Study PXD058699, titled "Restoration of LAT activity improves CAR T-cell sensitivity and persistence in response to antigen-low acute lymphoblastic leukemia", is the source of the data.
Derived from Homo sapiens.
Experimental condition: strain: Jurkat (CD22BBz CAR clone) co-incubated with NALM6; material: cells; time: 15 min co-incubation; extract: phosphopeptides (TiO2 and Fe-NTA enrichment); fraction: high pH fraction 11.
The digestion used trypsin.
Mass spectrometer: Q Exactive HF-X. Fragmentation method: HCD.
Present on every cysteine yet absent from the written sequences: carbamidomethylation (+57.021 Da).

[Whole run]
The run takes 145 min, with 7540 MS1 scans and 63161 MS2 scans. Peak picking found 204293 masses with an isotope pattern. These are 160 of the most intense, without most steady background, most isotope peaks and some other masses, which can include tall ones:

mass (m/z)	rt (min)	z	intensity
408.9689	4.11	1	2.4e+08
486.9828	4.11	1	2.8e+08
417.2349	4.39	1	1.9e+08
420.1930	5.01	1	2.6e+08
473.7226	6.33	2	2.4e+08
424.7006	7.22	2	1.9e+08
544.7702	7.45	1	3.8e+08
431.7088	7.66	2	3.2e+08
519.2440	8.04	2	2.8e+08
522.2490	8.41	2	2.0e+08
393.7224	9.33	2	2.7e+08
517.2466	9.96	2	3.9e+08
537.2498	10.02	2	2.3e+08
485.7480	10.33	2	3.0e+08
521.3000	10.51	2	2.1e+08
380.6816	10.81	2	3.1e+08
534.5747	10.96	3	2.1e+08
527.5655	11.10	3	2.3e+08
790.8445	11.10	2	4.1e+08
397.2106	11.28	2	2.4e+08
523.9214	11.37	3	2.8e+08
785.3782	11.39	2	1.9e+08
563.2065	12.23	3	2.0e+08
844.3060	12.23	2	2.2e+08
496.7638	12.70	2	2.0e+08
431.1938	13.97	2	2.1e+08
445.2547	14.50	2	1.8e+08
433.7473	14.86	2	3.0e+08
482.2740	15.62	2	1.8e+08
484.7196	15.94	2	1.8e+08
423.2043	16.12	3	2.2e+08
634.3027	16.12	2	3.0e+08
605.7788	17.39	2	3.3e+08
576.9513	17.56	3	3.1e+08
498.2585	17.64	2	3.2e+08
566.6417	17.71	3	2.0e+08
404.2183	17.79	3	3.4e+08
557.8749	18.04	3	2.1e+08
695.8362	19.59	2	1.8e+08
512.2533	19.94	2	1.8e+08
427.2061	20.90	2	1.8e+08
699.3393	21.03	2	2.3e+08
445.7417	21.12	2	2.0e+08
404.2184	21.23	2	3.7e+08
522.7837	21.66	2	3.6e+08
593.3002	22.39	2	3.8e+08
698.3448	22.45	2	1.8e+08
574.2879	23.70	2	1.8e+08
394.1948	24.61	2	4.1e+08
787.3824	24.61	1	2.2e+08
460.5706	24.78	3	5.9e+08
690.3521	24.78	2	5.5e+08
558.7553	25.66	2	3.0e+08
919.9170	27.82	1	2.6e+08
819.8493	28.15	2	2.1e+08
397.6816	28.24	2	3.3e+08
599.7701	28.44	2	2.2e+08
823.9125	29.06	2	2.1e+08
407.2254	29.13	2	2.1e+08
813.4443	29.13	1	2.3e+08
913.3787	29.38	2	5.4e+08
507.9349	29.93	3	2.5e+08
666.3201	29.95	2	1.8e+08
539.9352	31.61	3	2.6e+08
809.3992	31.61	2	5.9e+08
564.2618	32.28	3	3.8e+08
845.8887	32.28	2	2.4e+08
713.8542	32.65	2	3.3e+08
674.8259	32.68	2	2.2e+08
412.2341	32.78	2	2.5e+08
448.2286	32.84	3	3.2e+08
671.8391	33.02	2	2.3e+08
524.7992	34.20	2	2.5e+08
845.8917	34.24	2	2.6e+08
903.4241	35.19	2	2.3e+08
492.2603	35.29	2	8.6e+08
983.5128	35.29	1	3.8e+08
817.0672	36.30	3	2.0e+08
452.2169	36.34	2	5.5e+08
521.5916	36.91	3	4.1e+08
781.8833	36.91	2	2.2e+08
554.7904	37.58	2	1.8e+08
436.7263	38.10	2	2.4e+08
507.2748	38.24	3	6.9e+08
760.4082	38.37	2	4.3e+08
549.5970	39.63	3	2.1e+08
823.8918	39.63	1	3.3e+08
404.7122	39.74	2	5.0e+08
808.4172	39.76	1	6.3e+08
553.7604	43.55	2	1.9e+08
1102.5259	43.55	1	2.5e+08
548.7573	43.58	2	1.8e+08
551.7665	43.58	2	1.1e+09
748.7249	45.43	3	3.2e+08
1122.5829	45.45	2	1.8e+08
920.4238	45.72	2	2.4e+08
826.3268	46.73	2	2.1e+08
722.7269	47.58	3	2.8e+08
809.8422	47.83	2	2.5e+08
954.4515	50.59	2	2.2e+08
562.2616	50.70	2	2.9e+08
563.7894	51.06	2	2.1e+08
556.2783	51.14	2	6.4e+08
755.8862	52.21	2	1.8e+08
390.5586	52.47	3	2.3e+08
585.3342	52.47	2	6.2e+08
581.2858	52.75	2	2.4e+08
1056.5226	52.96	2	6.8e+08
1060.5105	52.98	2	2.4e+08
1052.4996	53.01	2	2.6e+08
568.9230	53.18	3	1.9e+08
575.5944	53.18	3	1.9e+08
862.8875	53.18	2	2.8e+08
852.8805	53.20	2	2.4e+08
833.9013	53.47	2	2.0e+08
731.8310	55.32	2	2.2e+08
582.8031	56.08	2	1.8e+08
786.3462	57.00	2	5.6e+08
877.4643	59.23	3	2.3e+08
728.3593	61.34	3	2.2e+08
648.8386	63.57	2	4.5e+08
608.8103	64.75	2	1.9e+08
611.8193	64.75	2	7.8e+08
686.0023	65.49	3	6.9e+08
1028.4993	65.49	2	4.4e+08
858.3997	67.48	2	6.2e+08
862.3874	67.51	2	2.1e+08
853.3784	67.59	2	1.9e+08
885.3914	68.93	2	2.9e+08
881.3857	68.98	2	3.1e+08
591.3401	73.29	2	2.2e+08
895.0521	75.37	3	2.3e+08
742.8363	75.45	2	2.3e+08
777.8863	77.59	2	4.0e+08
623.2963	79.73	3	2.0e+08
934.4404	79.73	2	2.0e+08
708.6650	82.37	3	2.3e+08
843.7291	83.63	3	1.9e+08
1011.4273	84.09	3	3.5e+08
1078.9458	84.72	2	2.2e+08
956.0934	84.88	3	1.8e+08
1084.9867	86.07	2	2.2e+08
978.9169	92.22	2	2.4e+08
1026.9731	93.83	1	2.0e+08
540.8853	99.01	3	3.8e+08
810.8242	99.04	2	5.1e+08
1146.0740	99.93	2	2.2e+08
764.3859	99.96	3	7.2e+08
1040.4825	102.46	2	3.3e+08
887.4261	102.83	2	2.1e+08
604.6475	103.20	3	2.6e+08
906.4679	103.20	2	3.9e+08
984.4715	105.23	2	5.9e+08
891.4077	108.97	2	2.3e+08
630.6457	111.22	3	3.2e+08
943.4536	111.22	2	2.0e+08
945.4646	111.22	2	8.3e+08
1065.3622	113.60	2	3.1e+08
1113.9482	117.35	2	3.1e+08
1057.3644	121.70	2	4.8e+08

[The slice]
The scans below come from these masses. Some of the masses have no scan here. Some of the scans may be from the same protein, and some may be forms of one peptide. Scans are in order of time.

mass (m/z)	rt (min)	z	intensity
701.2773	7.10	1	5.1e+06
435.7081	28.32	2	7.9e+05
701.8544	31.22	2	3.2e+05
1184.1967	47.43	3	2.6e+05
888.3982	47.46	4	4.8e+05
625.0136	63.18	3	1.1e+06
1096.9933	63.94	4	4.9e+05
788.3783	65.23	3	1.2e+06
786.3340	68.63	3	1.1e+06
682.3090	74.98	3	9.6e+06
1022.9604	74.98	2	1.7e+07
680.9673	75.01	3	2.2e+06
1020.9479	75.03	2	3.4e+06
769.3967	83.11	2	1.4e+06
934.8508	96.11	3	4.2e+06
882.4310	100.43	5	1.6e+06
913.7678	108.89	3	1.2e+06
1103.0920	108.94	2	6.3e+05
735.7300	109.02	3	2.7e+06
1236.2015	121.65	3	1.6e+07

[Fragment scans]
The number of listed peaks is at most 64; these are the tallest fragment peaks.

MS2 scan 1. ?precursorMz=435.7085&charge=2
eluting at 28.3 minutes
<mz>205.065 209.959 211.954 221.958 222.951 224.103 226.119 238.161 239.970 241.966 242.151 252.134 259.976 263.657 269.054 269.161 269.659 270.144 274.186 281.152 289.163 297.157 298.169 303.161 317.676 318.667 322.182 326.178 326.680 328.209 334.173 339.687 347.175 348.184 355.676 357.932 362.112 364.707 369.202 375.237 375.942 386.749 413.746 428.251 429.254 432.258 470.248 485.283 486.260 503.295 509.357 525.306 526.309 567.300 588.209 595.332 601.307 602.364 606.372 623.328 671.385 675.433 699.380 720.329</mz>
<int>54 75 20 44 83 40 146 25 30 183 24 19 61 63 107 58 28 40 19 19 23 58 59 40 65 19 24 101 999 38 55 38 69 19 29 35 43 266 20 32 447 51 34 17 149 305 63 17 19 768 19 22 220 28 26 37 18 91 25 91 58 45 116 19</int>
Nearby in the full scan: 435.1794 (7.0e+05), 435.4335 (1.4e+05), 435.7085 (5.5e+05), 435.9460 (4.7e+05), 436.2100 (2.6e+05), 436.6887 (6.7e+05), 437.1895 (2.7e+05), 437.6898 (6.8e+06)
Identified fragments: y2 +VR 274.186, y3 +T 375.237, y4 +G 432.258, y5 +A 503.295, y6 +V 602.364, b2 +TS[Phospho] 269.054, y5-H2O 485.283, y7-H3PO4 671.385, b3-H3PO4 270.144
Assignment: TS[Phospho]VAGTVR [likely] or T[Phospho]SVAGTVR [long shot]
The fragments leave the site open.

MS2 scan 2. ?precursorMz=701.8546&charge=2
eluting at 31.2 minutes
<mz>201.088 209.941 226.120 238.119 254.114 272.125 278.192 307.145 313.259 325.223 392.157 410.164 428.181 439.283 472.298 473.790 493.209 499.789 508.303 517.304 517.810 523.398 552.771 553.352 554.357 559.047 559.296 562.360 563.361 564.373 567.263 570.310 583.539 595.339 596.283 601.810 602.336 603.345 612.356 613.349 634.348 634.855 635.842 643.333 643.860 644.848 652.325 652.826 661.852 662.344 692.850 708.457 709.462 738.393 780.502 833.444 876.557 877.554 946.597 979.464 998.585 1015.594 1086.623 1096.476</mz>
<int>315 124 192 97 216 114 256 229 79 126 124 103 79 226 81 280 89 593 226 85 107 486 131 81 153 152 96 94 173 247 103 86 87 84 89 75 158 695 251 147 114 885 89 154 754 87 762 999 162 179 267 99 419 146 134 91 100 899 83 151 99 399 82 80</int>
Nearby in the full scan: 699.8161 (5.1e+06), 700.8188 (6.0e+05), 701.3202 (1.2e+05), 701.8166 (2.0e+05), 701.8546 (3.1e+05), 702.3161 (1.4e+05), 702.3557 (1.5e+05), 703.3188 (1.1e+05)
Identified fragments: y2 +R[Label:13C(6)]K[Label:2H(4)] 313.259, y4 +PL 523.398, y6 +GE 709.462, y7 +A 780.502, y8 +P 877.554, y8++ 439.283, y11++ +ASS[Phospho] 601.810, b2 +EA 201.088, b3 +A 272.125, y9-H3PO4++ 473.790, y10-H3PO4++ 517.304, b3-H2O 254.114, b5-H3PO4 428.181, p-H2O++ 692.850, int PAG 226.120, y10-H3PO4++ isotope 517.810
Assignment: EAASS[Phospho]PAGEPLR[Label:13C(6)]K[Label:2H(4)] [near certain]

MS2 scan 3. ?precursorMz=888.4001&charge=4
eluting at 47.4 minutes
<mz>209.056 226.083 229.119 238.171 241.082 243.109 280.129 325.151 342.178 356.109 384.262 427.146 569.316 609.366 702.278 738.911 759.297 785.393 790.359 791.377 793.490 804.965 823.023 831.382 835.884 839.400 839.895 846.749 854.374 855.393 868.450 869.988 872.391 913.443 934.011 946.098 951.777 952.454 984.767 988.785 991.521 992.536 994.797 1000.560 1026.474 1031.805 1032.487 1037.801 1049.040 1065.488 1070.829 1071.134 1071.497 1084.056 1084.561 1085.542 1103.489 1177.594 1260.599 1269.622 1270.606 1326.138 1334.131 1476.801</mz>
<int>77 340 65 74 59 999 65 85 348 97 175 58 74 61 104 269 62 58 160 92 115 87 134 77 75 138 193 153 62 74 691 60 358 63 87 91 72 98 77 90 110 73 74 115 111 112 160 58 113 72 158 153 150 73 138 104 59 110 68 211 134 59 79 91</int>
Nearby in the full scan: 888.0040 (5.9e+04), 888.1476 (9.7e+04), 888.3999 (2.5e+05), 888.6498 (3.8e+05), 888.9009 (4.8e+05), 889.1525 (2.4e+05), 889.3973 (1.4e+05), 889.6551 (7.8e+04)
Identified fragments: y2 +SK[Label:2H(4)] 238.171, y8 868.450, y9 +K[Label:2H(4)] 1000.560, y10++ +H 569.316, y13 +PEI 1476.801, y13++ 738.911, y14++ +K[Label:2H(4)] 804.965, y16++ +EE 934.011, y17++ +D 991.521, y18++ +D 1049.040, y19++ +A 1084.561, y21++ +GE 1177.594, y21+++ 785.393, y25+++ 946.098, y29+++ 1103.489, b2 +NQ 243.109, b3 +V 342.178, y23-H3PO4++ 1269.622, y24-H3PO4++ 1334.131, b2-NH3 226.083, b3-NH3 325.151, int VE 229.119, int PEIHK[Label:2H(4)] 609.366
Assignment: NQVEEDAEDS[Phospho]GEADDEEK[Label:2H(4)]PEIHK[Label:2H(4)]PGQNSFSK[Label:2H(4)] [near certain]

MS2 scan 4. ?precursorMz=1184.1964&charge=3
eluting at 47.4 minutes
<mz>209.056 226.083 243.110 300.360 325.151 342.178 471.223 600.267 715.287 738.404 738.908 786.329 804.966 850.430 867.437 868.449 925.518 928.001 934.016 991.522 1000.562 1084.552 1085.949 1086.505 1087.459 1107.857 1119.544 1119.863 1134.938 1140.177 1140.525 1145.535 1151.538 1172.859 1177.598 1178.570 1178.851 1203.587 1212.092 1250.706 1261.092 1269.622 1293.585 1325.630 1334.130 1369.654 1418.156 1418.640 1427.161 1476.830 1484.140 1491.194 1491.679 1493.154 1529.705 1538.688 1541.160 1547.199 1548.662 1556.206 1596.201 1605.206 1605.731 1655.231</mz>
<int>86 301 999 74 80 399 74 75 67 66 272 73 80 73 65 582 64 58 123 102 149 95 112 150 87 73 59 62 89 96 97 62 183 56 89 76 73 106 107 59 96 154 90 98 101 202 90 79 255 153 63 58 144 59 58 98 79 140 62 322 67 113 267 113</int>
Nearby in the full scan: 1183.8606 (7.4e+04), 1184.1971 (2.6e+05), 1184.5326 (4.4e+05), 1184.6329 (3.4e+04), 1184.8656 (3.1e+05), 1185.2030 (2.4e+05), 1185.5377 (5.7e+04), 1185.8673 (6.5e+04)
The same neutral mass as scan 3, at another charge and at about the same time. Shared peaks include that scan's y9, y13, y13++, y14++, y16++, y17++, y19++ and y21++.
Identified fragments: y8 868.449, y9 +K[Label:2H(4)] 1000.562, y11 +IH 1250.706, y13 +PE 1476.830, y13++ 738.908, y14++ +K[Label:2H(4)] 804.966, y16++ +EE 934.016, y17++ +D 991.522, y19++ +AD 1084.552, y21++ +GE 1177.598, y22++ +S[Phospho] 1261.092, y25++ +AED 1418.640, y28++ +EED 1605.206, b2 +NQ 243.110, b3 +V 342.178, b4 +E 471.223, b5 +E 600.267, b6 +D 715.287, b7 +A 786.329, y8-H2O 850.430, y22-H3PO4++ 1212.092, y23-H3PO4++ 1269.622, y24-H3PO4++ 1334.130, y25-H3PO4++ 1369.654, y26-H3PO4++ 1427.161, y27-H3PO4++ 1491.679, y28-H3PO4++ 1556.206, y28-H2O++ 1596.201, y29-H3PO4++ 1605.731, b2-NH3 226.083, b3-NH3 325.151, p-H3PO4+++ 1151.538
Assignment: NQVEEDAEDS[Phospho]GEADDEEK[Label:2H(4)]PEIHK[Label:2H(4)]PGQNSFSK[Label:2H(4)] [near certain]

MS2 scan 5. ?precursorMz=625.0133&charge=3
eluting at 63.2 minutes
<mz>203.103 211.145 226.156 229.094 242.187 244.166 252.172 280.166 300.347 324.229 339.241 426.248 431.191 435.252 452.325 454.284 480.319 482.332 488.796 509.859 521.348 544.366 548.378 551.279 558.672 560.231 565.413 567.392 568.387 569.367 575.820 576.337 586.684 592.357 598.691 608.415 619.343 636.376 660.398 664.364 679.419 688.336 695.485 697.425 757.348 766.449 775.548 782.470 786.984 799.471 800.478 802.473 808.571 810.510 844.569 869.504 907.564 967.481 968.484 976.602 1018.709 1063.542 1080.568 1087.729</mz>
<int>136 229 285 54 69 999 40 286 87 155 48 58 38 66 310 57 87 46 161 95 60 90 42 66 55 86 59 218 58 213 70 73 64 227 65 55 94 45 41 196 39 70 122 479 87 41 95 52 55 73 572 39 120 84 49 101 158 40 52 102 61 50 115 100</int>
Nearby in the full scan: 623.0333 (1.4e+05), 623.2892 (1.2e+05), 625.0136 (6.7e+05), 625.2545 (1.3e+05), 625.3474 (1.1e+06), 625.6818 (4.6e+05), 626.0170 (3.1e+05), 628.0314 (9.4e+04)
Identified fragments: y2 +PK 244.166, y5 +PLI 567.392, y6 +K 695.485, y7 +I 808.571, y9 +PI 1018.709, y9++ 509.859, b2 +TT 203.103, b4 +NN 431.191, b5 +E 560.231, b6 +K 688.336, y2-H2O 226.156, y3-H2O 339.241, y4-H2O 452.325, y10-H3PO4 1087.729, y10-H3PO4++ 544.366, y11-H3PO4++ 608.415, y14-H3PO4++ 786.984, b7-H3PO4 757.348, b9-H3PO4 967.481, b10-H3PO4 1080.568, b14-H3PO4++ 766.449, p-H3PO4+++ 592.357, p-NH3+++ 619.343, int PII 324.229
Assignment: TTNNEKS[Phospho]PIIKPLIPK [near certain]

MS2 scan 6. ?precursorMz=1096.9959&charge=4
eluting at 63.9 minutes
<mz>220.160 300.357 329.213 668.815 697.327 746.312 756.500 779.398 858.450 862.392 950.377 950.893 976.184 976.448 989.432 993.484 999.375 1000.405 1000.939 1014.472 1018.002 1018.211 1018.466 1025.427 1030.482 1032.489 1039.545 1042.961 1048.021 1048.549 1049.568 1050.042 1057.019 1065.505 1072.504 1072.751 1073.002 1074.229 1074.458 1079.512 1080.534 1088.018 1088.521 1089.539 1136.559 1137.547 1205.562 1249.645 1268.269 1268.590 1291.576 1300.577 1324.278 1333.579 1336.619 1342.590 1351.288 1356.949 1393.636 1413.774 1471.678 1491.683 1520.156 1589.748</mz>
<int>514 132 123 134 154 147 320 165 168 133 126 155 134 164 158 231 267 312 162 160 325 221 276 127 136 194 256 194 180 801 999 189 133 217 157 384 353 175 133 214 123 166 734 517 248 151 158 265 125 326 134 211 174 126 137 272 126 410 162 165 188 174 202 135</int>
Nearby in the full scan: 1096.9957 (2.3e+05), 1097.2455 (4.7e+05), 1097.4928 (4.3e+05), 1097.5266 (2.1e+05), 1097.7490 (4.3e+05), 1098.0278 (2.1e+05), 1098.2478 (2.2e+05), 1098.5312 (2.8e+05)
Identified fragments: y12++ 746.312, y25++ 1520.156, b2 +SK[Label:2H(4)] 220.160, b12 1136.559, b13 +I 1249.645, y11-H3PO4 1336.619, y11-H3PO4++ 668.815, y12-H3PO4 1393.636, y12-H3PO4++ 697.327, p-H3PO4++++ 1072.504, p-H3PO4++++ isotope 1072.751, p-H3PO4++++ 2nd isotope 1073.002
Assignment: SK[Label:2H(4)]PAPSESAGYGIPLK[Label:2H(4)]DGDEK[Label:2H(4)]T[Phospho]DEEAEGPYSDNEM[Oxidation]LT[Phospho]HK[Label:2H(4)] [long shot] or SK[Label:2H(4)]PAPSESAGYGIPLK[Label:2H(4)]DGDEK[Label:2H(4)]T[Phospho]DEEAEGPYS[Phospho]DNEM[Oxidation]LTHK[Label:2H(4)] [long shot]
The fragments leave the site open.

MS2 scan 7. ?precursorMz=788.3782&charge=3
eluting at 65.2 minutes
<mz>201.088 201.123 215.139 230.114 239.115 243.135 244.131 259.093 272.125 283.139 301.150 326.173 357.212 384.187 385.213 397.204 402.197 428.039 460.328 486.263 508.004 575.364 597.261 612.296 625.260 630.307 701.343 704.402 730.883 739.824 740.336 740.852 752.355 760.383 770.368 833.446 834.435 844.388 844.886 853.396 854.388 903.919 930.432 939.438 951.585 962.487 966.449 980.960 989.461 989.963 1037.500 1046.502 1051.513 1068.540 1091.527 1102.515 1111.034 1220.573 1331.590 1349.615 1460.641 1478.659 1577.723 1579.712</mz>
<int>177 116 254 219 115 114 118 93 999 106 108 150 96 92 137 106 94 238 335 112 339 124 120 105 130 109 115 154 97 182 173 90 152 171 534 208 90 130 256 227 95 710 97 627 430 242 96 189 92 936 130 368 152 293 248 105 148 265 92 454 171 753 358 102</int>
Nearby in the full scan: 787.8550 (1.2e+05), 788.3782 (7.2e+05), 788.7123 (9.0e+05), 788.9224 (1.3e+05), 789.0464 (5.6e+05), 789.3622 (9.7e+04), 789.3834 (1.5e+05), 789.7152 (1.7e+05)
Identified fragments: y3 +FR[Label:13C(6)]K[Label:2H(4)] 460.328, y4 +D 575.364, y5 +E 704.402, y6 +E 833.446, y7 +E 962.487, y8 +E 1091.527, y9 +E 1220.573, y10 +E 1349.615, y11 +E 1478.659, y11++ 739.824, y12 +V 1577.723, y13++ +Q 853.396, y14++ +T 903.919, y15++ +A 939.438, y16++ +T 989.963, y17++ +L 1046.502, y18++ +E 1111.034, b3 +AAE 272.125, b4 +L 385.213, b5 +T 486.263, y10-H2O 1331.590, y11-H2O 1460.641, y13-H2O++ 844.388, y13-NH3++ 844.886, y15-H2O++ 930.432, y16-H2O++ 980.960, y17-H2O++ 1037.500, y18-NH3++ 1102.515, a3 244.131, a4 357.212, int AE 201.088, int LT 215.139, int TQ 230.114, int EL 243.135, int EE 259.093, int ATQ-H2O 283.139, int ATQ 301.150, int TATQ 402.197
Assignment: AAELTATQVEEEEEEEDFR[Label:13C(6)]K[Label:2H(4)] [near certain]

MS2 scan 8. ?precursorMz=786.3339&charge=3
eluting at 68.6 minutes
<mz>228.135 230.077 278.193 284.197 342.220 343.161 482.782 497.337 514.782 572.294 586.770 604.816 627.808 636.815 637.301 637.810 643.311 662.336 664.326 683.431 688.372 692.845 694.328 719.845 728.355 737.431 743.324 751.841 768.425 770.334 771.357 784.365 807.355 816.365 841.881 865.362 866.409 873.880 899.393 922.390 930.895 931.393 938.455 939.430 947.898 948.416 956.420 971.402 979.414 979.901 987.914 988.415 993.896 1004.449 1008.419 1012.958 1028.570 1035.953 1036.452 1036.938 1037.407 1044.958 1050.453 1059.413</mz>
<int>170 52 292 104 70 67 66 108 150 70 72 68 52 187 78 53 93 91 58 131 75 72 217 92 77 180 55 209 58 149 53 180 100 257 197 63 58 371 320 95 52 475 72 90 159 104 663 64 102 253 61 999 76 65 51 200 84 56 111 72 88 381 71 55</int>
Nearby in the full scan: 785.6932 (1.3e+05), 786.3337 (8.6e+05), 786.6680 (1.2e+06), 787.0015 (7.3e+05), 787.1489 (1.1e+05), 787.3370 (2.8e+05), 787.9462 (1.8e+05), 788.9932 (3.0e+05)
Identified fragments: y2 +PR[Label:13C(6)] 278.193, y4 +GR[Label:13C(6)] 497.337, y5 +S[Phospho] 664.326, y7 +MA 866.409, y12++ 743.324, y14++ +ED 865.362, y17++ +NDD 1037.407, b3 +GII 284.197, y7-H3PO4 768.425, y9-H3PO4 1028.570, y9-H3PO4++ 514.782, y10-H3PO4++ 572.294, y11-H3PO4++ 636.815, y12-H3PO4++ 694.328, y13-H3PO4++ 751.841, y14-H3PO4++ 816.365, y15-H3PO4++ 873.880, y16-H3PO4++ 931.393, y17-H3PO4++ 988.415, y18-H3PO4++ 1044.958, int IN 228.135, int ND 230.077, int IND 343.161
Assignment: GIINDDEDDEDLM[Oxidation]MAS[Phospho]GR[Label:13C(6)]PR[Label:13C(6)] [likely] or GIINDDEDDEDLMM[Oxidation]AS[Phospho]GR[Label:13C(6)]PR[Label:13C(6)] [long shot]
The fragments leave the site open.

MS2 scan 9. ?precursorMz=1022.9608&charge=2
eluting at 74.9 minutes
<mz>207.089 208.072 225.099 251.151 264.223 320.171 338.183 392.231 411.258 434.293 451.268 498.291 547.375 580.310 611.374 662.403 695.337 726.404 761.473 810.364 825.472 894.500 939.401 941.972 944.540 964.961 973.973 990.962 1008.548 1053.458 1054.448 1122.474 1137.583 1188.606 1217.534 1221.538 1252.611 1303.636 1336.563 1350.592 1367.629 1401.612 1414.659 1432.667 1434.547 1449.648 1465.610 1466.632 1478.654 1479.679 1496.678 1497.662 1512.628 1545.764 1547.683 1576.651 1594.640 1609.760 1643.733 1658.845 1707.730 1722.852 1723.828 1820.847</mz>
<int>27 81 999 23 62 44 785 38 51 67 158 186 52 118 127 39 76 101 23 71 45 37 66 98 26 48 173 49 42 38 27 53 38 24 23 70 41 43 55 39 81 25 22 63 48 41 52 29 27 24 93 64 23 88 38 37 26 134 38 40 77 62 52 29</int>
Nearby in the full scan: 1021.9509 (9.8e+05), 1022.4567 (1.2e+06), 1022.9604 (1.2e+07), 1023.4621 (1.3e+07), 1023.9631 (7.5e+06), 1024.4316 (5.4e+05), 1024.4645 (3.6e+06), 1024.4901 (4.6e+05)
Identified fragments: y2 +LK[Label:2H(4)] 264.223, y3 +M[Oxidation] 411.258, y4 +S 498.291, y5 +I 611.374, y6 +D 726.404, y7 +V 825.472, y11 1350.592, y12 +D 1465.610, y13 +E 1594.640, y14 +L 1707.730, b2 +SH 225.099, b3 +I 338.183, b4 +L 451.268, b5 +E 580.310, b6 +D 695.337, b7 +D 810.364, b8 +E 939.401, b9 +N 1053.458, b12 +S[Phospho]VD 1434.547, y4-CH4SO 434.293, y5-CH4SO 547.375, y6-CH4SO 662.403, y7-CH4SO 761.473, y8-H3PO4 894.500, y10-H3PO4 1137.583, y11-H3PO4 1252.611, y12-H3PO4 1367.629, y12-CH4SO 1401.612, y13-H3PO4 1496.678, y13-H2O 1576.651, y14-H3PO4 1609.760, y14-CH4SO 1643.733, y15-H3PO4 1722.852, b2-H2O 207.089, b3-H2O 320.171, b10-H3PO4 1122.474, b11-H3PO4 1221.538, b12-H3PO4 1336.563, b13-H3PO4 1449.648, p-H3PO4++ 973.973, p-CH4SO++ 990.962, int HI 251.151
Assignment: SHILEDDENS[Phospho]VDISM[Oxidation]LK[Label:2H(4)] [near certain]

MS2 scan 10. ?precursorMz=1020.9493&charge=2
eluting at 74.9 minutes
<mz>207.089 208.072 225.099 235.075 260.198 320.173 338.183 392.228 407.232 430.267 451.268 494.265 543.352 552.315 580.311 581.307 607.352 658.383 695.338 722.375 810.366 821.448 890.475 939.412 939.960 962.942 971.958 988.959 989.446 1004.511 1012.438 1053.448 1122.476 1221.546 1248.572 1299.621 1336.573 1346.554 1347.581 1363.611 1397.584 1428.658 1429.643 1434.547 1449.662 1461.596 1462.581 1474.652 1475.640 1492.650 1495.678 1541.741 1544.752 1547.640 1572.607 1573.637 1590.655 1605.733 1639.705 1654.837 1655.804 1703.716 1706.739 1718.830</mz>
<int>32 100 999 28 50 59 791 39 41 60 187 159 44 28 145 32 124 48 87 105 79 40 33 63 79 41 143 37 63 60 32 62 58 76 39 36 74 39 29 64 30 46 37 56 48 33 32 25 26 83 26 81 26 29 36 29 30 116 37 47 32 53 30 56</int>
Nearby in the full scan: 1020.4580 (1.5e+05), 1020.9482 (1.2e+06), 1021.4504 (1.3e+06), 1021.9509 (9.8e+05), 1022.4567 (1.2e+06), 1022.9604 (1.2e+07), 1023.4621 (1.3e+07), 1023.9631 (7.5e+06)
Relative to scan 9, this peptide measures about 4.02 Da lighter. Recurring here: that scan's b3, b4, b5, b6, b7, b8, b9 and b12. Moved by the same mass: that scan's y2 to 260.198, y3 to 407.232, y4 to 494.265, y5 to 607.352, y6 to 722.375.
Identified fragments: y2 +LK 260.198, y3 +M[Oxidation] 407.232, y4 +S 494.265, y5 +I 607.352, y6 +D 722.375, y7 +V 821.448, y11 1346.554, y12 +D 1461.596, y14 +LE 1703.716, b2 +SH 225.099, b3 +I 338.183, b4 +L 451.268, b5 +E 580.311, b6 +D 695.338, b7 +D 810.366, b8 +E 939.412, b9 +N 1053.448, b12 +S[Phospho]VD 1434.547, b13 +I 1547.640, y4-CH4SO 430.267, y5-CH4SO 543.352, y6-CH4SO 658.383, y8-H3PO4 890.475, y9-H3PO4 1004.511, y11-H3PO4 1248.572, y12-H3PO4 1363.611, y12-CH4SO 1397.584, y13-H3PO4 1492.650, y13-H2O 1572.607, y14-H3PO4 1605.733, y14-CH4SO 1639.705, y15-H3PO4 1718.830, b2-H2O 207.089, b3-H2O 320.173, b10-H3PO4 1122.476, b11-H3PO4 1221.546, b12-H3PO4 1336.573, b13-H3PO4 1449.662, a5 552.315, p-H3PO4++ 971.958, p-NH3++ 1012.438, int SM[Oxidation] 235.075
Assignment: SHILEDDENS[Phospho]VDISM[Oxidation]LK [near certain]

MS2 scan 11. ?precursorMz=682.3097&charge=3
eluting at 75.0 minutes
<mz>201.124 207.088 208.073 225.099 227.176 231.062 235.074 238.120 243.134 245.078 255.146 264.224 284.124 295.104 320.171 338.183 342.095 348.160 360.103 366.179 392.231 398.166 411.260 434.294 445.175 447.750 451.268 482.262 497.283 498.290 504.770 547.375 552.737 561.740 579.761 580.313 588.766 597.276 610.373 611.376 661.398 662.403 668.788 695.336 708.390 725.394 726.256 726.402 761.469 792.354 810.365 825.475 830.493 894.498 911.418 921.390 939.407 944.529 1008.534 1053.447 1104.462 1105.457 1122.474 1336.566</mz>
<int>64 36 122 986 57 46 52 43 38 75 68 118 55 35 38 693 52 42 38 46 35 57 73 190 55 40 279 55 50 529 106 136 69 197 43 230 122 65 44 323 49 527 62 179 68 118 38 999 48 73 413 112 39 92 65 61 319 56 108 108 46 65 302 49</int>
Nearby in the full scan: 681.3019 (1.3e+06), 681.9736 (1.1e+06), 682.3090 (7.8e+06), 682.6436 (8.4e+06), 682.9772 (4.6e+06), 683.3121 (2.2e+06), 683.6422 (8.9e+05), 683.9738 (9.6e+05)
Same neutral mass as scan 9, in a different charge state and at about the same time. Recurring here: scan 9's b8, b9, y2, y3, y4, y5, y6 and y7.
Identified fragments: y2 +LK[Label:2H(4)] 264.224, y3 +M[Oxidation] 411.260, y4 +S 498.290, y5 +I 611.376, y6 +D 726.402, y7 +V 825.475, b2 +SH 225.099, b3 +I 338.183, b4 +L 451.268, b5 +E 580.313, b6 +D 695.336, b7 +D 810.365, b8 +E 939.407, b9 +N 1053.447, y4-CH4SO 434.294, y5-CH4SO 547.375, y6-CH4SO 662.403, y6-H2O 708.390, y7-CH4SO 761.469, y8-H3PO4 894.498, y8-H3PO4++ 447.750, y9-H3PO4 1008.534, y9-H3PO4++ 504.770, b2-H2O 207.088, b3-H2O 320.171, b7-H2O 792.354, b8-H2O 921.390, b10-H3PO4 1122.474, b10-H3PO4++ 561.740, b12-H3PO4 1336.566, b12-H3PO4++ 668.788, a8 911.418, int IS 201.124, int IL 227.176, int DD 231.062, int SM[Oxidation] 235.074, int LE 243.134, int ED 245.078, int EDD-H2O 342.095, int ISM[Oxidation] 348.160, int EDD 360.103
Assignment: SHILEDDENS[Phospho]VDISM[Oxidation]LK[Label:2H(4)] [near certain]

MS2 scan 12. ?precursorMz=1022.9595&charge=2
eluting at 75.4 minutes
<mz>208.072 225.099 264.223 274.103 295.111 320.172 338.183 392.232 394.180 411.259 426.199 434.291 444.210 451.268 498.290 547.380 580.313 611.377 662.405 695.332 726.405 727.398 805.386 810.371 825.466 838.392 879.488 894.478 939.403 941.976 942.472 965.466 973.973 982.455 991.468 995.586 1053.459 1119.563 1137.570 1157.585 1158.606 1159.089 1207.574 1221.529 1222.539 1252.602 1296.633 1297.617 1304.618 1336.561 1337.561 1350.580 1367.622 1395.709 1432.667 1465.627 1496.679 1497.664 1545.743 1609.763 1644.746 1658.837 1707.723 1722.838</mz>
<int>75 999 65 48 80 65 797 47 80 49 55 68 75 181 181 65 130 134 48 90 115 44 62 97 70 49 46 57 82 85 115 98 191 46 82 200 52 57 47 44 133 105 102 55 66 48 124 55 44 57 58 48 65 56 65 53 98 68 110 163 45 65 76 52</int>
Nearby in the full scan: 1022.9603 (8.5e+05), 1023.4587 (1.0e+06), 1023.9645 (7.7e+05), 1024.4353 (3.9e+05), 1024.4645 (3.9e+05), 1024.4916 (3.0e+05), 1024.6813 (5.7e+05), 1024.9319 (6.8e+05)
Same precursor as scan 9 and at about the same time. Recurring here: scan 9's y3, y4, y5, y6, y7, y11, y12 and y14.
Identified fragments: y2 +LK[Label:2H(4)] 264.223, y3 +M[Oxidation] 411.259, y4 +S 498.290, y5 +I 611.377, y6 +D 726.405, y7 +V 825.466, y11 1350.580, y12 +D 1465.627, y14 +LE 1707.723, b2 +SH 225.099, b3 +I 338.183, b4 +L 451.268, b5 +E 580.313, b6 +D 695.332, b7 +D 810.371, b8 +E 939.403, b9 +N 1053.459, y4-CH4SO 434.291, y5-CH4SO 547.380, y6-CH4SO 662.405, y8-H3PO4 894.478, y10-H3PO4 1137.570, y11-H3PO4 1252.602, y12-H3PO4 1367.622, y13-H3PO4 1496.679, y14-H3PO4 1609.763, y14-H3PO4++ 805.386, y15-H3PO4 1722.838, b3-H2O 320.172, b11-H3PO4 1221.529, b12-H3PO4 1336.561, p-H3PO4++ 973.973, b11-H3PO4 isotope 1222.539, b12-H3PO4 isotope 1337.561
Assignment: SHILEDDENS[Phospho]VDISM[Oxidation]LK[Label:2H(4)] [near certain]

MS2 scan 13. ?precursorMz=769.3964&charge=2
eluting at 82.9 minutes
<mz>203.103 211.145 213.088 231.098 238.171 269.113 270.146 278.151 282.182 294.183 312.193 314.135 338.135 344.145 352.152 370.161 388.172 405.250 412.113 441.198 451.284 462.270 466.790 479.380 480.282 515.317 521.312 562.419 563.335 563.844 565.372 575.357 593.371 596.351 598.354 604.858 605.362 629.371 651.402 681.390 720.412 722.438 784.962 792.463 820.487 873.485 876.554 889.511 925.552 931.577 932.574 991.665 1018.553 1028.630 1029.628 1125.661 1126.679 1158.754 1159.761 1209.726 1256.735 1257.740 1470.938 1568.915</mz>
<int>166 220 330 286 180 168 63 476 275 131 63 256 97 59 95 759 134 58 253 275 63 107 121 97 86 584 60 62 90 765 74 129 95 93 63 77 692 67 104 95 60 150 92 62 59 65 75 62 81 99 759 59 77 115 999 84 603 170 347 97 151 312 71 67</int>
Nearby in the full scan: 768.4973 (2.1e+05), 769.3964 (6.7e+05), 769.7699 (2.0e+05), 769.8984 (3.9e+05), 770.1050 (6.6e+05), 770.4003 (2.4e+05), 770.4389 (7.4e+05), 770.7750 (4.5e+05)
Identified fragments: y2 +SK[Label:2H(4)] 238.171, y4 +NV 451.284, y6 +SL 651.402, y7 +A 722.438, y9 +PL 932.574, y9++ 466.790, y10 +P 1029.628, y10++ 515.317, y11 +P 1126.679, y11++ 563.844, b2 +TE 231.098, b3 +T[Phospho] 412.113, y12-H3PO4 1209.726, y12-H3PO4++ 605.362, b2-H2O 213.088, b3-H3PO4 314.135, a2 203.103, p-H3PO4++ 720.412, int PL 211.145, int PLA 282.182, int PPPL 405.250
Assignment: TET[Phospho]PPPLASLNVSK[Label:2H(4)] [near certain]

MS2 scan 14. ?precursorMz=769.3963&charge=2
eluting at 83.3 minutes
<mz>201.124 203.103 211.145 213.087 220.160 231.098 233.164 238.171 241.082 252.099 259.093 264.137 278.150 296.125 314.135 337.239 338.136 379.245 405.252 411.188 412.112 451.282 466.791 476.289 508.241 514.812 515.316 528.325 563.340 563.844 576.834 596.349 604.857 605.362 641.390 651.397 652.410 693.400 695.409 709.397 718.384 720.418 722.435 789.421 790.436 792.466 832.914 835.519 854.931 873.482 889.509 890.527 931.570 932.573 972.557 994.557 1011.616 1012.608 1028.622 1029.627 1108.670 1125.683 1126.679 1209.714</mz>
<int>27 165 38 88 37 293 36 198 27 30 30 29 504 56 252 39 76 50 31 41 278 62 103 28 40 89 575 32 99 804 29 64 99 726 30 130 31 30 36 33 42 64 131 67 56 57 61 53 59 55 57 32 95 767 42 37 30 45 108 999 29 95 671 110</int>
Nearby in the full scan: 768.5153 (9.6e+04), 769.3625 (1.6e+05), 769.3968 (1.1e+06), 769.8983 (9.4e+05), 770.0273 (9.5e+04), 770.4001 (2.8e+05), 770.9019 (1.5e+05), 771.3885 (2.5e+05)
The same precursor as scan 13 and at about the same time. Recurring here: that scan's y6, y7, y9, y9++, y10, y10++, y11 and y11++.
Identified fragments: y2 +SK[Label:2H(4)] 238.171, y3 +V 337.239, y4 +N 451.282, y6 +SL 651.397, y7 +A 722.435, y8 +L 835.519, y9 +P 932.573, y9++ 466.791, y10 +P 1029.627, y10++ 515.316, y11 +P 1126.679, y11++ 563.844, b2 +TE 231.098, b3 +T[Phospho] 412.112, y2-H2O 220.160, y10-H2O 1011.616, y10-NH3 1012.608, y11-H2O 1108.670, y12-H3PO4 1209.714, y12-H3PO4++ 605.362, b2-H2O 213.087, b3-H3PO4 314.135, b4-H3PO4 411.188, b5-H3PO4 508.241, b7-H3PO4 718.384, b8-H3PO4 789.421, a2 203.103, int SL 201.124, int PL 211.145, int PPPL 405.252, int PPPLA 476.289
Assignment: TET[Phospho]PPPLASLNVSK[Label:2H(4)] [near certain]

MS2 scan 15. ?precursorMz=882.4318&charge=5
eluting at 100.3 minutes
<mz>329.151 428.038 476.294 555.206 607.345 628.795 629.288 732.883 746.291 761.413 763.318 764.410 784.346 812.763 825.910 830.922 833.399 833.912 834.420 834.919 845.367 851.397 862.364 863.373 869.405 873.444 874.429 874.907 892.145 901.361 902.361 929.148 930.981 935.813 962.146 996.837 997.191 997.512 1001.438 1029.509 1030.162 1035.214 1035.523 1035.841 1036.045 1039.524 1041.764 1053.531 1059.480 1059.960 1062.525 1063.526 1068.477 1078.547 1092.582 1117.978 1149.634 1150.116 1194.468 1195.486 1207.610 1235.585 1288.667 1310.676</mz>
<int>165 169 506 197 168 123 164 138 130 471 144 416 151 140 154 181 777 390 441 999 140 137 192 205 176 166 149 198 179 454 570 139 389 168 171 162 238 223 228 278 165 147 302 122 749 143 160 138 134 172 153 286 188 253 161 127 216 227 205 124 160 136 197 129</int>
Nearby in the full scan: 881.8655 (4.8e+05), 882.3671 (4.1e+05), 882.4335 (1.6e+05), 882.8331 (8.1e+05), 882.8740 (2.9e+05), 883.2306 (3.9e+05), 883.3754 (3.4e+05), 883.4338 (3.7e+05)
Identified fragments: y4 476.294, y5 +M 607.345, y7 +GP 761.413, y14++ 830.922, y16++ +VT 930.981, y18++ +PL 1036.045, y19++ +L 1092.582, y27+++ 1029.509, b10 1078.547, b11 +E 1207.610, b33+++ 1235.585
Assignment: TGSSLLK[Label:2H(4)]EEEEDGQEGS[Phospho]IHNLPLVTSQR[Label:13C(6)]PFYDGPMPTPR[Label:13C(6)] [toss-up] or TGSS[Phospho]LLK[Label:2H(4)]EEEEDGQEGSIHNLPLVTSQR[Label:13C(6)]PFYDGPMPTPR[Label:13C(6)] [long shot] or TGS[Phospho]SLLK[Label:2H(4)]EEEEDGQEGSIHNLPLVTSQR[Label:13C(6)]PFYDGPMPTPR[Label:13C(6)] [long shot] or T[Phospho]GSSLLK[Label:2H(4)]EEEEDGQEGSIHNLPLVTSQR[Label:13C(6)]PFYDGPMPTPR[Label:13C(6)] [long shot]
The fragments leave the site open.

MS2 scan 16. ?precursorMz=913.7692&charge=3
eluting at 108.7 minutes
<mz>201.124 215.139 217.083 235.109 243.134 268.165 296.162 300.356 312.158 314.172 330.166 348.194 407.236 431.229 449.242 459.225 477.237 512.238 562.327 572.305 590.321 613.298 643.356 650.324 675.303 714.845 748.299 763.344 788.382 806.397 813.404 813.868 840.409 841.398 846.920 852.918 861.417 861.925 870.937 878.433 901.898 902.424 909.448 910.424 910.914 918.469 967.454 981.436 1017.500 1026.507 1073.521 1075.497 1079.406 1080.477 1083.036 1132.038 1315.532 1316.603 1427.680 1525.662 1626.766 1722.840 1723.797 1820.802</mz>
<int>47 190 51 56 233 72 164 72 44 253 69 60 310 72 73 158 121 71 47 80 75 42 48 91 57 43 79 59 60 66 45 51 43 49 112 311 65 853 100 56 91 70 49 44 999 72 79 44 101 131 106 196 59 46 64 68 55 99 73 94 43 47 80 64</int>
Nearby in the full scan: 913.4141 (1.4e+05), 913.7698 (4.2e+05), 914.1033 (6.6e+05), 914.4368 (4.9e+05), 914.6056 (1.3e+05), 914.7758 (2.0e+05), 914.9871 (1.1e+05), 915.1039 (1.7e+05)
Identified fragments: y3 +PER[Label:13C(6)] 407.236, y6 +SSS[Phospho] 748.299, y9 +SED 1079.406, y11 +HV 1315.532, y13 +PL 1525.662, y13++ 763.344, y14++ +T 813.868, y16 +PP 1820.802, y16++ 910.914, y17++ +L 967.454, y19++ +SE 1075.497, y20++ +L 1132.038, b2 +EL 243.134, b3 +A 314.172, b4 +Y 477.237, b5 +L 590.321, b7 +SE 806.397, y6-H3PO4 650.324, y9-H3PO4 981.436, y13-H3PO4 1427.680, y15-H3PO4++ 813.404, y16-H3PO4 1722.840, y16-H3PO4++ 861.925, y16-H2O++ 901.898, y17-H3PO4++ 918.469, y19-H3PO4++ 1026.507, y20-H3PO4++ 1083.036, b3-H2O 296.162, b4-H2O 459.225, b5-H2O 572.305, b7-H2O 788.382, a2 215.139, a4 449.242, a5 562.327, int LS 201.124, int SE 217.083, int AY 235.109, int LSE-H2O 312.158, int LSE 330.166, int LAY 348.194, int PPTPLH 643.356
Assignment: ELAYLSELPPTPLHVSEDSSS[Phospho]PER[Label:13C(6)] [toss-up] or ELAYLSELPPTPLHVSEDS[Phospho]SSPER[Label:13C(6)] [long shot] or ELAYLSELPPTPLHVSEDSS[Phospho]SPER[Label:13C(6)] [long shot]
The fragments leave the site open.

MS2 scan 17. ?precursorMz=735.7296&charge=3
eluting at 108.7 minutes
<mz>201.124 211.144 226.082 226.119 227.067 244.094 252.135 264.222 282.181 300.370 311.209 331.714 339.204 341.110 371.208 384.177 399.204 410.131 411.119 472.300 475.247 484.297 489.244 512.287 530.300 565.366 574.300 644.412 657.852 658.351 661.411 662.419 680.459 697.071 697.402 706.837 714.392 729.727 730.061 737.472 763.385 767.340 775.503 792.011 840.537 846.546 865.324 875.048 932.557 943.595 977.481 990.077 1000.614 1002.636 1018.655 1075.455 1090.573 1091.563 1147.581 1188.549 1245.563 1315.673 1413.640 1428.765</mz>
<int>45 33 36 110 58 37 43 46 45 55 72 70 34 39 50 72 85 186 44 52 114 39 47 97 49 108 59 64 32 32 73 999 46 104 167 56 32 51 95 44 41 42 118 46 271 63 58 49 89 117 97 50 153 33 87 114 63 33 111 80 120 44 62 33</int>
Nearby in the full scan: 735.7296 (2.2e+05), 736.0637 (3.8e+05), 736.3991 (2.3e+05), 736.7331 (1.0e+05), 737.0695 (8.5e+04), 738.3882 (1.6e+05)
Identified fragments: y2 +IK[Label:2H(4)] 264.222, y5 +PGF 565.366, y6 +P 662.419, y6++ 331.714, y7 +L 775.503, y8 +A 846.546, y9 +P 943.595, y9++ 472.300, y10 +G 1000.614, y15++ 792.011, y16++ +P 840.537, b2 +QD 244.094, y17-H3PO4++ 875.048, y18-H3PO4++ 932.557, y19-H3PO4++ 990.077, b2-H2O 226.082, b2-NH3 227.067, b3-H2O 341.110, b7-NH3 865.324, b9-NH3 1075.455, b10-NH3 1188.549, b11-NH3 1245.563, b13-H2O++ 706.837, b14-H2O++ 763.385, p-H2O+++ 729.727, p-NH3+++ 730.061, int PI 211.144, int GPA 226.119, int PPG 252.135, int PAL 282.181, int IGPA 339.204, int PPGF 399.204, int PPGFI 512.287, int PPR[Label:13C(6)]PII 680.459
Assignment: QDDS[Phospho]PPR[Label:13C(6)]PIIGPALPPGFIK[Label:2H(4)] [near certain]

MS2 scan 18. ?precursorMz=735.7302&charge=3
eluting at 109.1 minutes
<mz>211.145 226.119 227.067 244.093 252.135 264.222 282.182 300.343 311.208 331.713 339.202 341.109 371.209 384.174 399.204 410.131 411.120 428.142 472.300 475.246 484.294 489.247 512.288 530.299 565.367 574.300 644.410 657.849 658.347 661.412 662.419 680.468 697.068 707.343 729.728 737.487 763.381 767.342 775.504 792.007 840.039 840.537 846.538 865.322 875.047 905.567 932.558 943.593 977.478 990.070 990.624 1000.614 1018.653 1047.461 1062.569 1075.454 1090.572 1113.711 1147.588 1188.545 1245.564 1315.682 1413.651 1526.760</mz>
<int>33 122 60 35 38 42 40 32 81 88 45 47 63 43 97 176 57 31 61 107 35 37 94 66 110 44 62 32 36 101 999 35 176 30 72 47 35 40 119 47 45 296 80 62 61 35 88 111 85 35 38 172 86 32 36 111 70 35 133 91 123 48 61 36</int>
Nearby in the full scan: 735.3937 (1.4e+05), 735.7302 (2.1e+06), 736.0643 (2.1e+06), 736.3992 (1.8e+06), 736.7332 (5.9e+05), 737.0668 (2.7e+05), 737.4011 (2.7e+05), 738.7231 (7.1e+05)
Same precursor as scan 17 and at about the same time. Recurring here: that scan's y6++, y7, y8, y9, y9++, y10, y15++ and y16++.
Identified fragments: y2 +IK[Label:2H(4)] 264.222, y5 +PGF 565.367, y6 +P 662.419, y6++ 331.713, y7 +L 775.504, y8 +A 846.538, y9 +P 943.593, y9++ 472.300, y10 +G 1000.614, y15++ 792.007, y16++ +P 840.537, b2 +QD 244.093, y17-H3PO4++ 875.047, y18-H3PO4++ 932.558, y19-H3PO4++ 990.070, b2-NH3 227.067, b3-H2O 341.109, b4-H3PO4 428.142, b7-NH3 865.322, b9-NH3 1075.454, b10-NH3 1188.545, b11-NH3 1245.564, b13-NH3 1413.651, b14-H2O++ 763.381, p-H2O+++ 729.728, int PI 211.145, int GPA 226.119, int PPG 252.135, int PAL 282.182, int IGPA 339.202, int PPGF 399.204, int PPGFI 512.288
Assignment: QDDS[Phospho]PPR[Label:13C(6)]PIIGPALPPGFIK[Label:2H(4)] [near certain]

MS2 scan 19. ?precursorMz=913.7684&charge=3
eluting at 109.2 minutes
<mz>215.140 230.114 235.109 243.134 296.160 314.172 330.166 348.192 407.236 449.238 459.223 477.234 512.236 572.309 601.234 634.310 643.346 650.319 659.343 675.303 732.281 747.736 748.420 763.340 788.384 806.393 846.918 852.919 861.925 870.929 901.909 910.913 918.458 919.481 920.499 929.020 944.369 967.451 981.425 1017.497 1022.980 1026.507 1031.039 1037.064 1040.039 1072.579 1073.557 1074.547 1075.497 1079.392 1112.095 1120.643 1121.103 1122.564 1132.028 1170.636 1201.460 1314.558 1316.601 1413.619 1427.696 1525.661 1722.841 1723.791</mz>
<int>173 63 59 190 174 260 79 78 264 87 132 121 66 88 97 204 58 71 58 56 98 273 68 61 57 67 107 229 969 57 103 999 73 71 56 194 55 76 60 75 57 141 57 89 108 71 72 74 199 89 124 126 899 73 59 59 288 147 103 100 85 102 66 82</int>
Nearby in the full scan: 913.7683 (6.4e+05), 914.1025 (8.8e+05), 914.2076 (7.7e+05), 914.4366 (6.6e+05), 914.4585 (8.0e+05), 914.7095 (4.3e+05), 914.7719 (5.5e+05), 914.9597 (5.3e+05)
Identified fragments: y3 +PER[Label:13C(6)] 407.236, y9 1079.392, y13 1525.661, y13++ 763.340, y15 +PT 1723.791, y16++ +P 910.913, y17++ +L 967.451, y19++ +SE 1075.497, y20++ +L 1132.028, b2 +EL 243.134, b3 +A 314.172, b4 +Y 477.234, b7 +LSE 806.393, b8 +L 919.481, y6-H3PO4 650.319, y9-H3PO4 981.425, y13-H3PO4 1427.696, y16-H3PO4 1722.841, y16-H3PO4++ 861.925, y16-H2O++ 901.909, y17-H3PO4++ 918.458, y18-H2O++ 1022.980, y19-H3PO4++ 1026.507, b3-H2O 296.160, b4-H2O 459.223, b5-H2O 572.309, b6-H2O 659.343, b7-H2O 788.384, b20-H2O++ 1074.547, a2 215.140, a4 449.238, int AY 235.109, int LSE 330.166, int LAY 348.192
Assignment: ELAYLSELPPTPLHVSEDSSS[Phospho]PER[Label:13C(6)] [toss-up] or ELAYLSELPPTPLHVSEDS[Phospho]SSPER[Label:13C(6)] [long shot] or ELAYLSELPPTPLHVSEDSS[Phospho]SPER[Label:13C(6)] [long shot] or ELAYLSELPPTPLHVS[Phospho]EDSSSPER[Label:13C(6)] [long shot]
The fragments leave the site open.

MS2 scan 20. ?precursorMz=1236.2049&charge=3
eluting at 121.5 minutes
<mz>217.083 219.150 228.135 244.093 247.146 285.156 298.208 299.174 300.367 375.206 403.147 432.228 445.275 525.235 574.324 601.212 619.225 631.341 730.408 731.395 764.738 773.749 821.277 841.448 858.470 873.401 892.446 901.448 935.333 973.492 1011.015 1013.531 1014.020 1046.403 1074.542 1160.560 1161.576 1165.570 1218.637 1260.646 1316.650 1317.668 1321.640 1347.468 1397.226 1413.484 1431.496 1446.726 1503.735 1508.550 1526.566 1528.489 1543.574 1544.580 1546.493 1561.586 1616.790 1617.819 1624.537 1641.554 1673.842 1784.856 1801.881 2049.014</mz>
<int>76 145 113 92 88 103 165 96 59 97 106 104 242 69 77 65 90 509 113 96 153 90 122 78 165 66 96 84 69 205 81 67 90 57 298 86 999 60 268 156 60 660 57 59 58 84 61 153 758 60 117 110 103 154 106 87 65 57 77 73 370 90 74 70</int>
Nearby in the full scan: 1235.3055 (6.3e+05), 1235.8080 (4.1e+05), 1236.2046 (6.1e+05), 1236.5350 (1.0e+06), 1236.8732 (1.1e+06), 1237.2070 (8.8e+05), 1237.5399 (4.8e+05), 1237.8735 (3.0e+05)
Identified fragments: y2 +FK[Label:2H(4)] 298.208, y3 +F 445.275, y4 +E 574.324, y5 +G 631.341, y6 +V 730.408, y7 +Q 858.470, y8 +D 973.492, y9 +T 1074.542, y10 +S 1161.576, y11 +V 1260.646, y12 +G 1317.668, y13 +E 1446.726, y14 +G 1503.735, y16 +GL 1673.842, y17 +Q 1801.881, y17++ 901.448, b2 +TD 217.083, b4 +AD 403.147, b6 +SE 619.225, b8 +SD 821.277, b9 +N 935.333, b14 1546.493, y7-NH3 841.448, y17-NH3 1784.856, y17-H2O++ 892.446, b6-H2O 601.212, b13-H3PO4 1347.468, b14-H2O 1528.489, b15-H3PO4 1561.586, b15-H2O 1641.554, int FV-CO 219.150, int VQ 228.135, int DQ 244.093, int FV 247.146, int VQG 285.156, int QGL 299.174, int FVQ 375.206, int FVQG 432.228
Assignment: TDADSESDNS[Phospho]DNNTIFVQGLGEGVSTDQVGEFFK[Label:2H(4)] [very likely]

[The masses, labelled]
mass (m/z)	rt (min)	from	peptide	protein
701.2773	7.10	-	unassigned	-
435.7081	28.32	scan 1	TS[Phospho]VAGTVR (site uncertain)	SIRT1
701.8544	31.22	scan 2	EAASS[Phospho]PAGEPLR[Label:13C(6)]K[Label:2H(4)]	SIRT1
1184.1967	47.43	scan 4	NQVEEDAEDS[Phospho]GEADDEEK[Label:2H(4)]PEIHK[Label:2H(4)]PGQNSFSK[Label:2H(4)]	WDHD1
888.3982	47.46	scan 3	NQVEEDAEDS[Phospho]GEADDEEK[Label:2H(4)]PEIHK[Label:2H(4)]PGQNSFSK[Label:2H(4)]	WDHD1
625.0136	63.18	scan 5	TTNNEKS[Phospho]PIIKPLIPK	WDHD1
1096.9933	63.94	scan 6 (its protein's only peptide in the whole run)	SK[Label:2H(4)]PAPSESAGYGIPLK[Label:2H(4)]DGDEK[Label:2H(4)]T[Phospho]DEEAEGPYSDNEM[Oxidation]LT[Phospho]HK[Label:2H(4)] (only a guess)	REEP3, if the peptide is right (rests on one peptide)
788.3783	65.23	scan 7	AAELTATQVEEEEEEEDFR[Label:13C(6)]K[Label:2H(4)]	WDHD1
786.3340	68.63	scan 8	GIINDDEDDEDLM[Oxidation]MAS[Phospho]GR[Label:13C(6)]PR[Label:13C(6)] (site uncertain)	WDHD1
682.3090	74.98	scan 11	SHILEDDENS[Phospho]VDISM[Oxidation]LK[Label:2H(4)]	WDHD1
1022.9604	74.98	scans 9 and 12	SHILEDDENS[Phospho]VDISM[Oxidation]LK[Label:2H(4)]	WDHD1
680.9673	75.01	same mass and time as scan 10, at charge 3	SHILEDDENS[Phospho]VDISM[Oxidation]LK	WDHD1
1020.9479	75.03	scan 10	SHILEDDENS[Phospho]VDISM[Oxidation]LK	WDHD1
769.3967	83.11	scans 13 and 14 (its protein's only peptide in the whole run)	TET[Phospho]PPPLASLNVSK[Label:2H(4)]	LSM12 (rests on one peptide)
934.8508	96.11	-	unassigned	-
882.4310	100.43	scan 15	TGSSLLK[Label:2H(4)]EEEEDGQEGS[Phospho]IHNLPLVTSQR[Label:13C(6)]PFYDGPMPTPR[Label:13C(6)] (site uncertain)	WDHD1
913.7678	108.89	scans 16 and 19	ELAYLSELPPTPLHVSEDSSS[Phospho]PER[Label:13C(6)] (site uncertain)	SIRT1
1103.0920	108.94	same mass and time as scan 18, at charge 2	QDDS[Phospho]PPR[Label:13C(6)]PIIGPALPPGFIK[Label:2H(4)]	GPALPP1
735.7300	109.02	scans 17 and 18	QDDS[Phospho]PPR[Label:13C(6)]PIIGPALPPGFIK[Label:2H(4)]	GPALPP1
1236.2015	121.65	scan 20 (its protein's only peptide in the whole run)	TDADSESDNS[Phospho]DNNTIFVQGLGEGVSTDQVGEFFK[Label:2H(4)]	TAF15 (rests on one peptide)

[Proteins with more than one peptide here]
- Scans 1, 2, 16 and 19: 3 peptides of NAD-dependent protein deacetylase sirtuin-1 (SIRT1, Q96EB6). These scans cover residues 23-35, 520-543 and 614-621 of its 747 residues.
- Scans 3, 4, 5, 7, 8, 9, 10, 11, 12 and 15: 6 peptides of WD repeat and HMG-box DNA-binding protein 1 (WDHD1, O75717). These scans cover residues 352-371, 374-429, 820-839, 859-889 and 952-967 of its 1129 residues.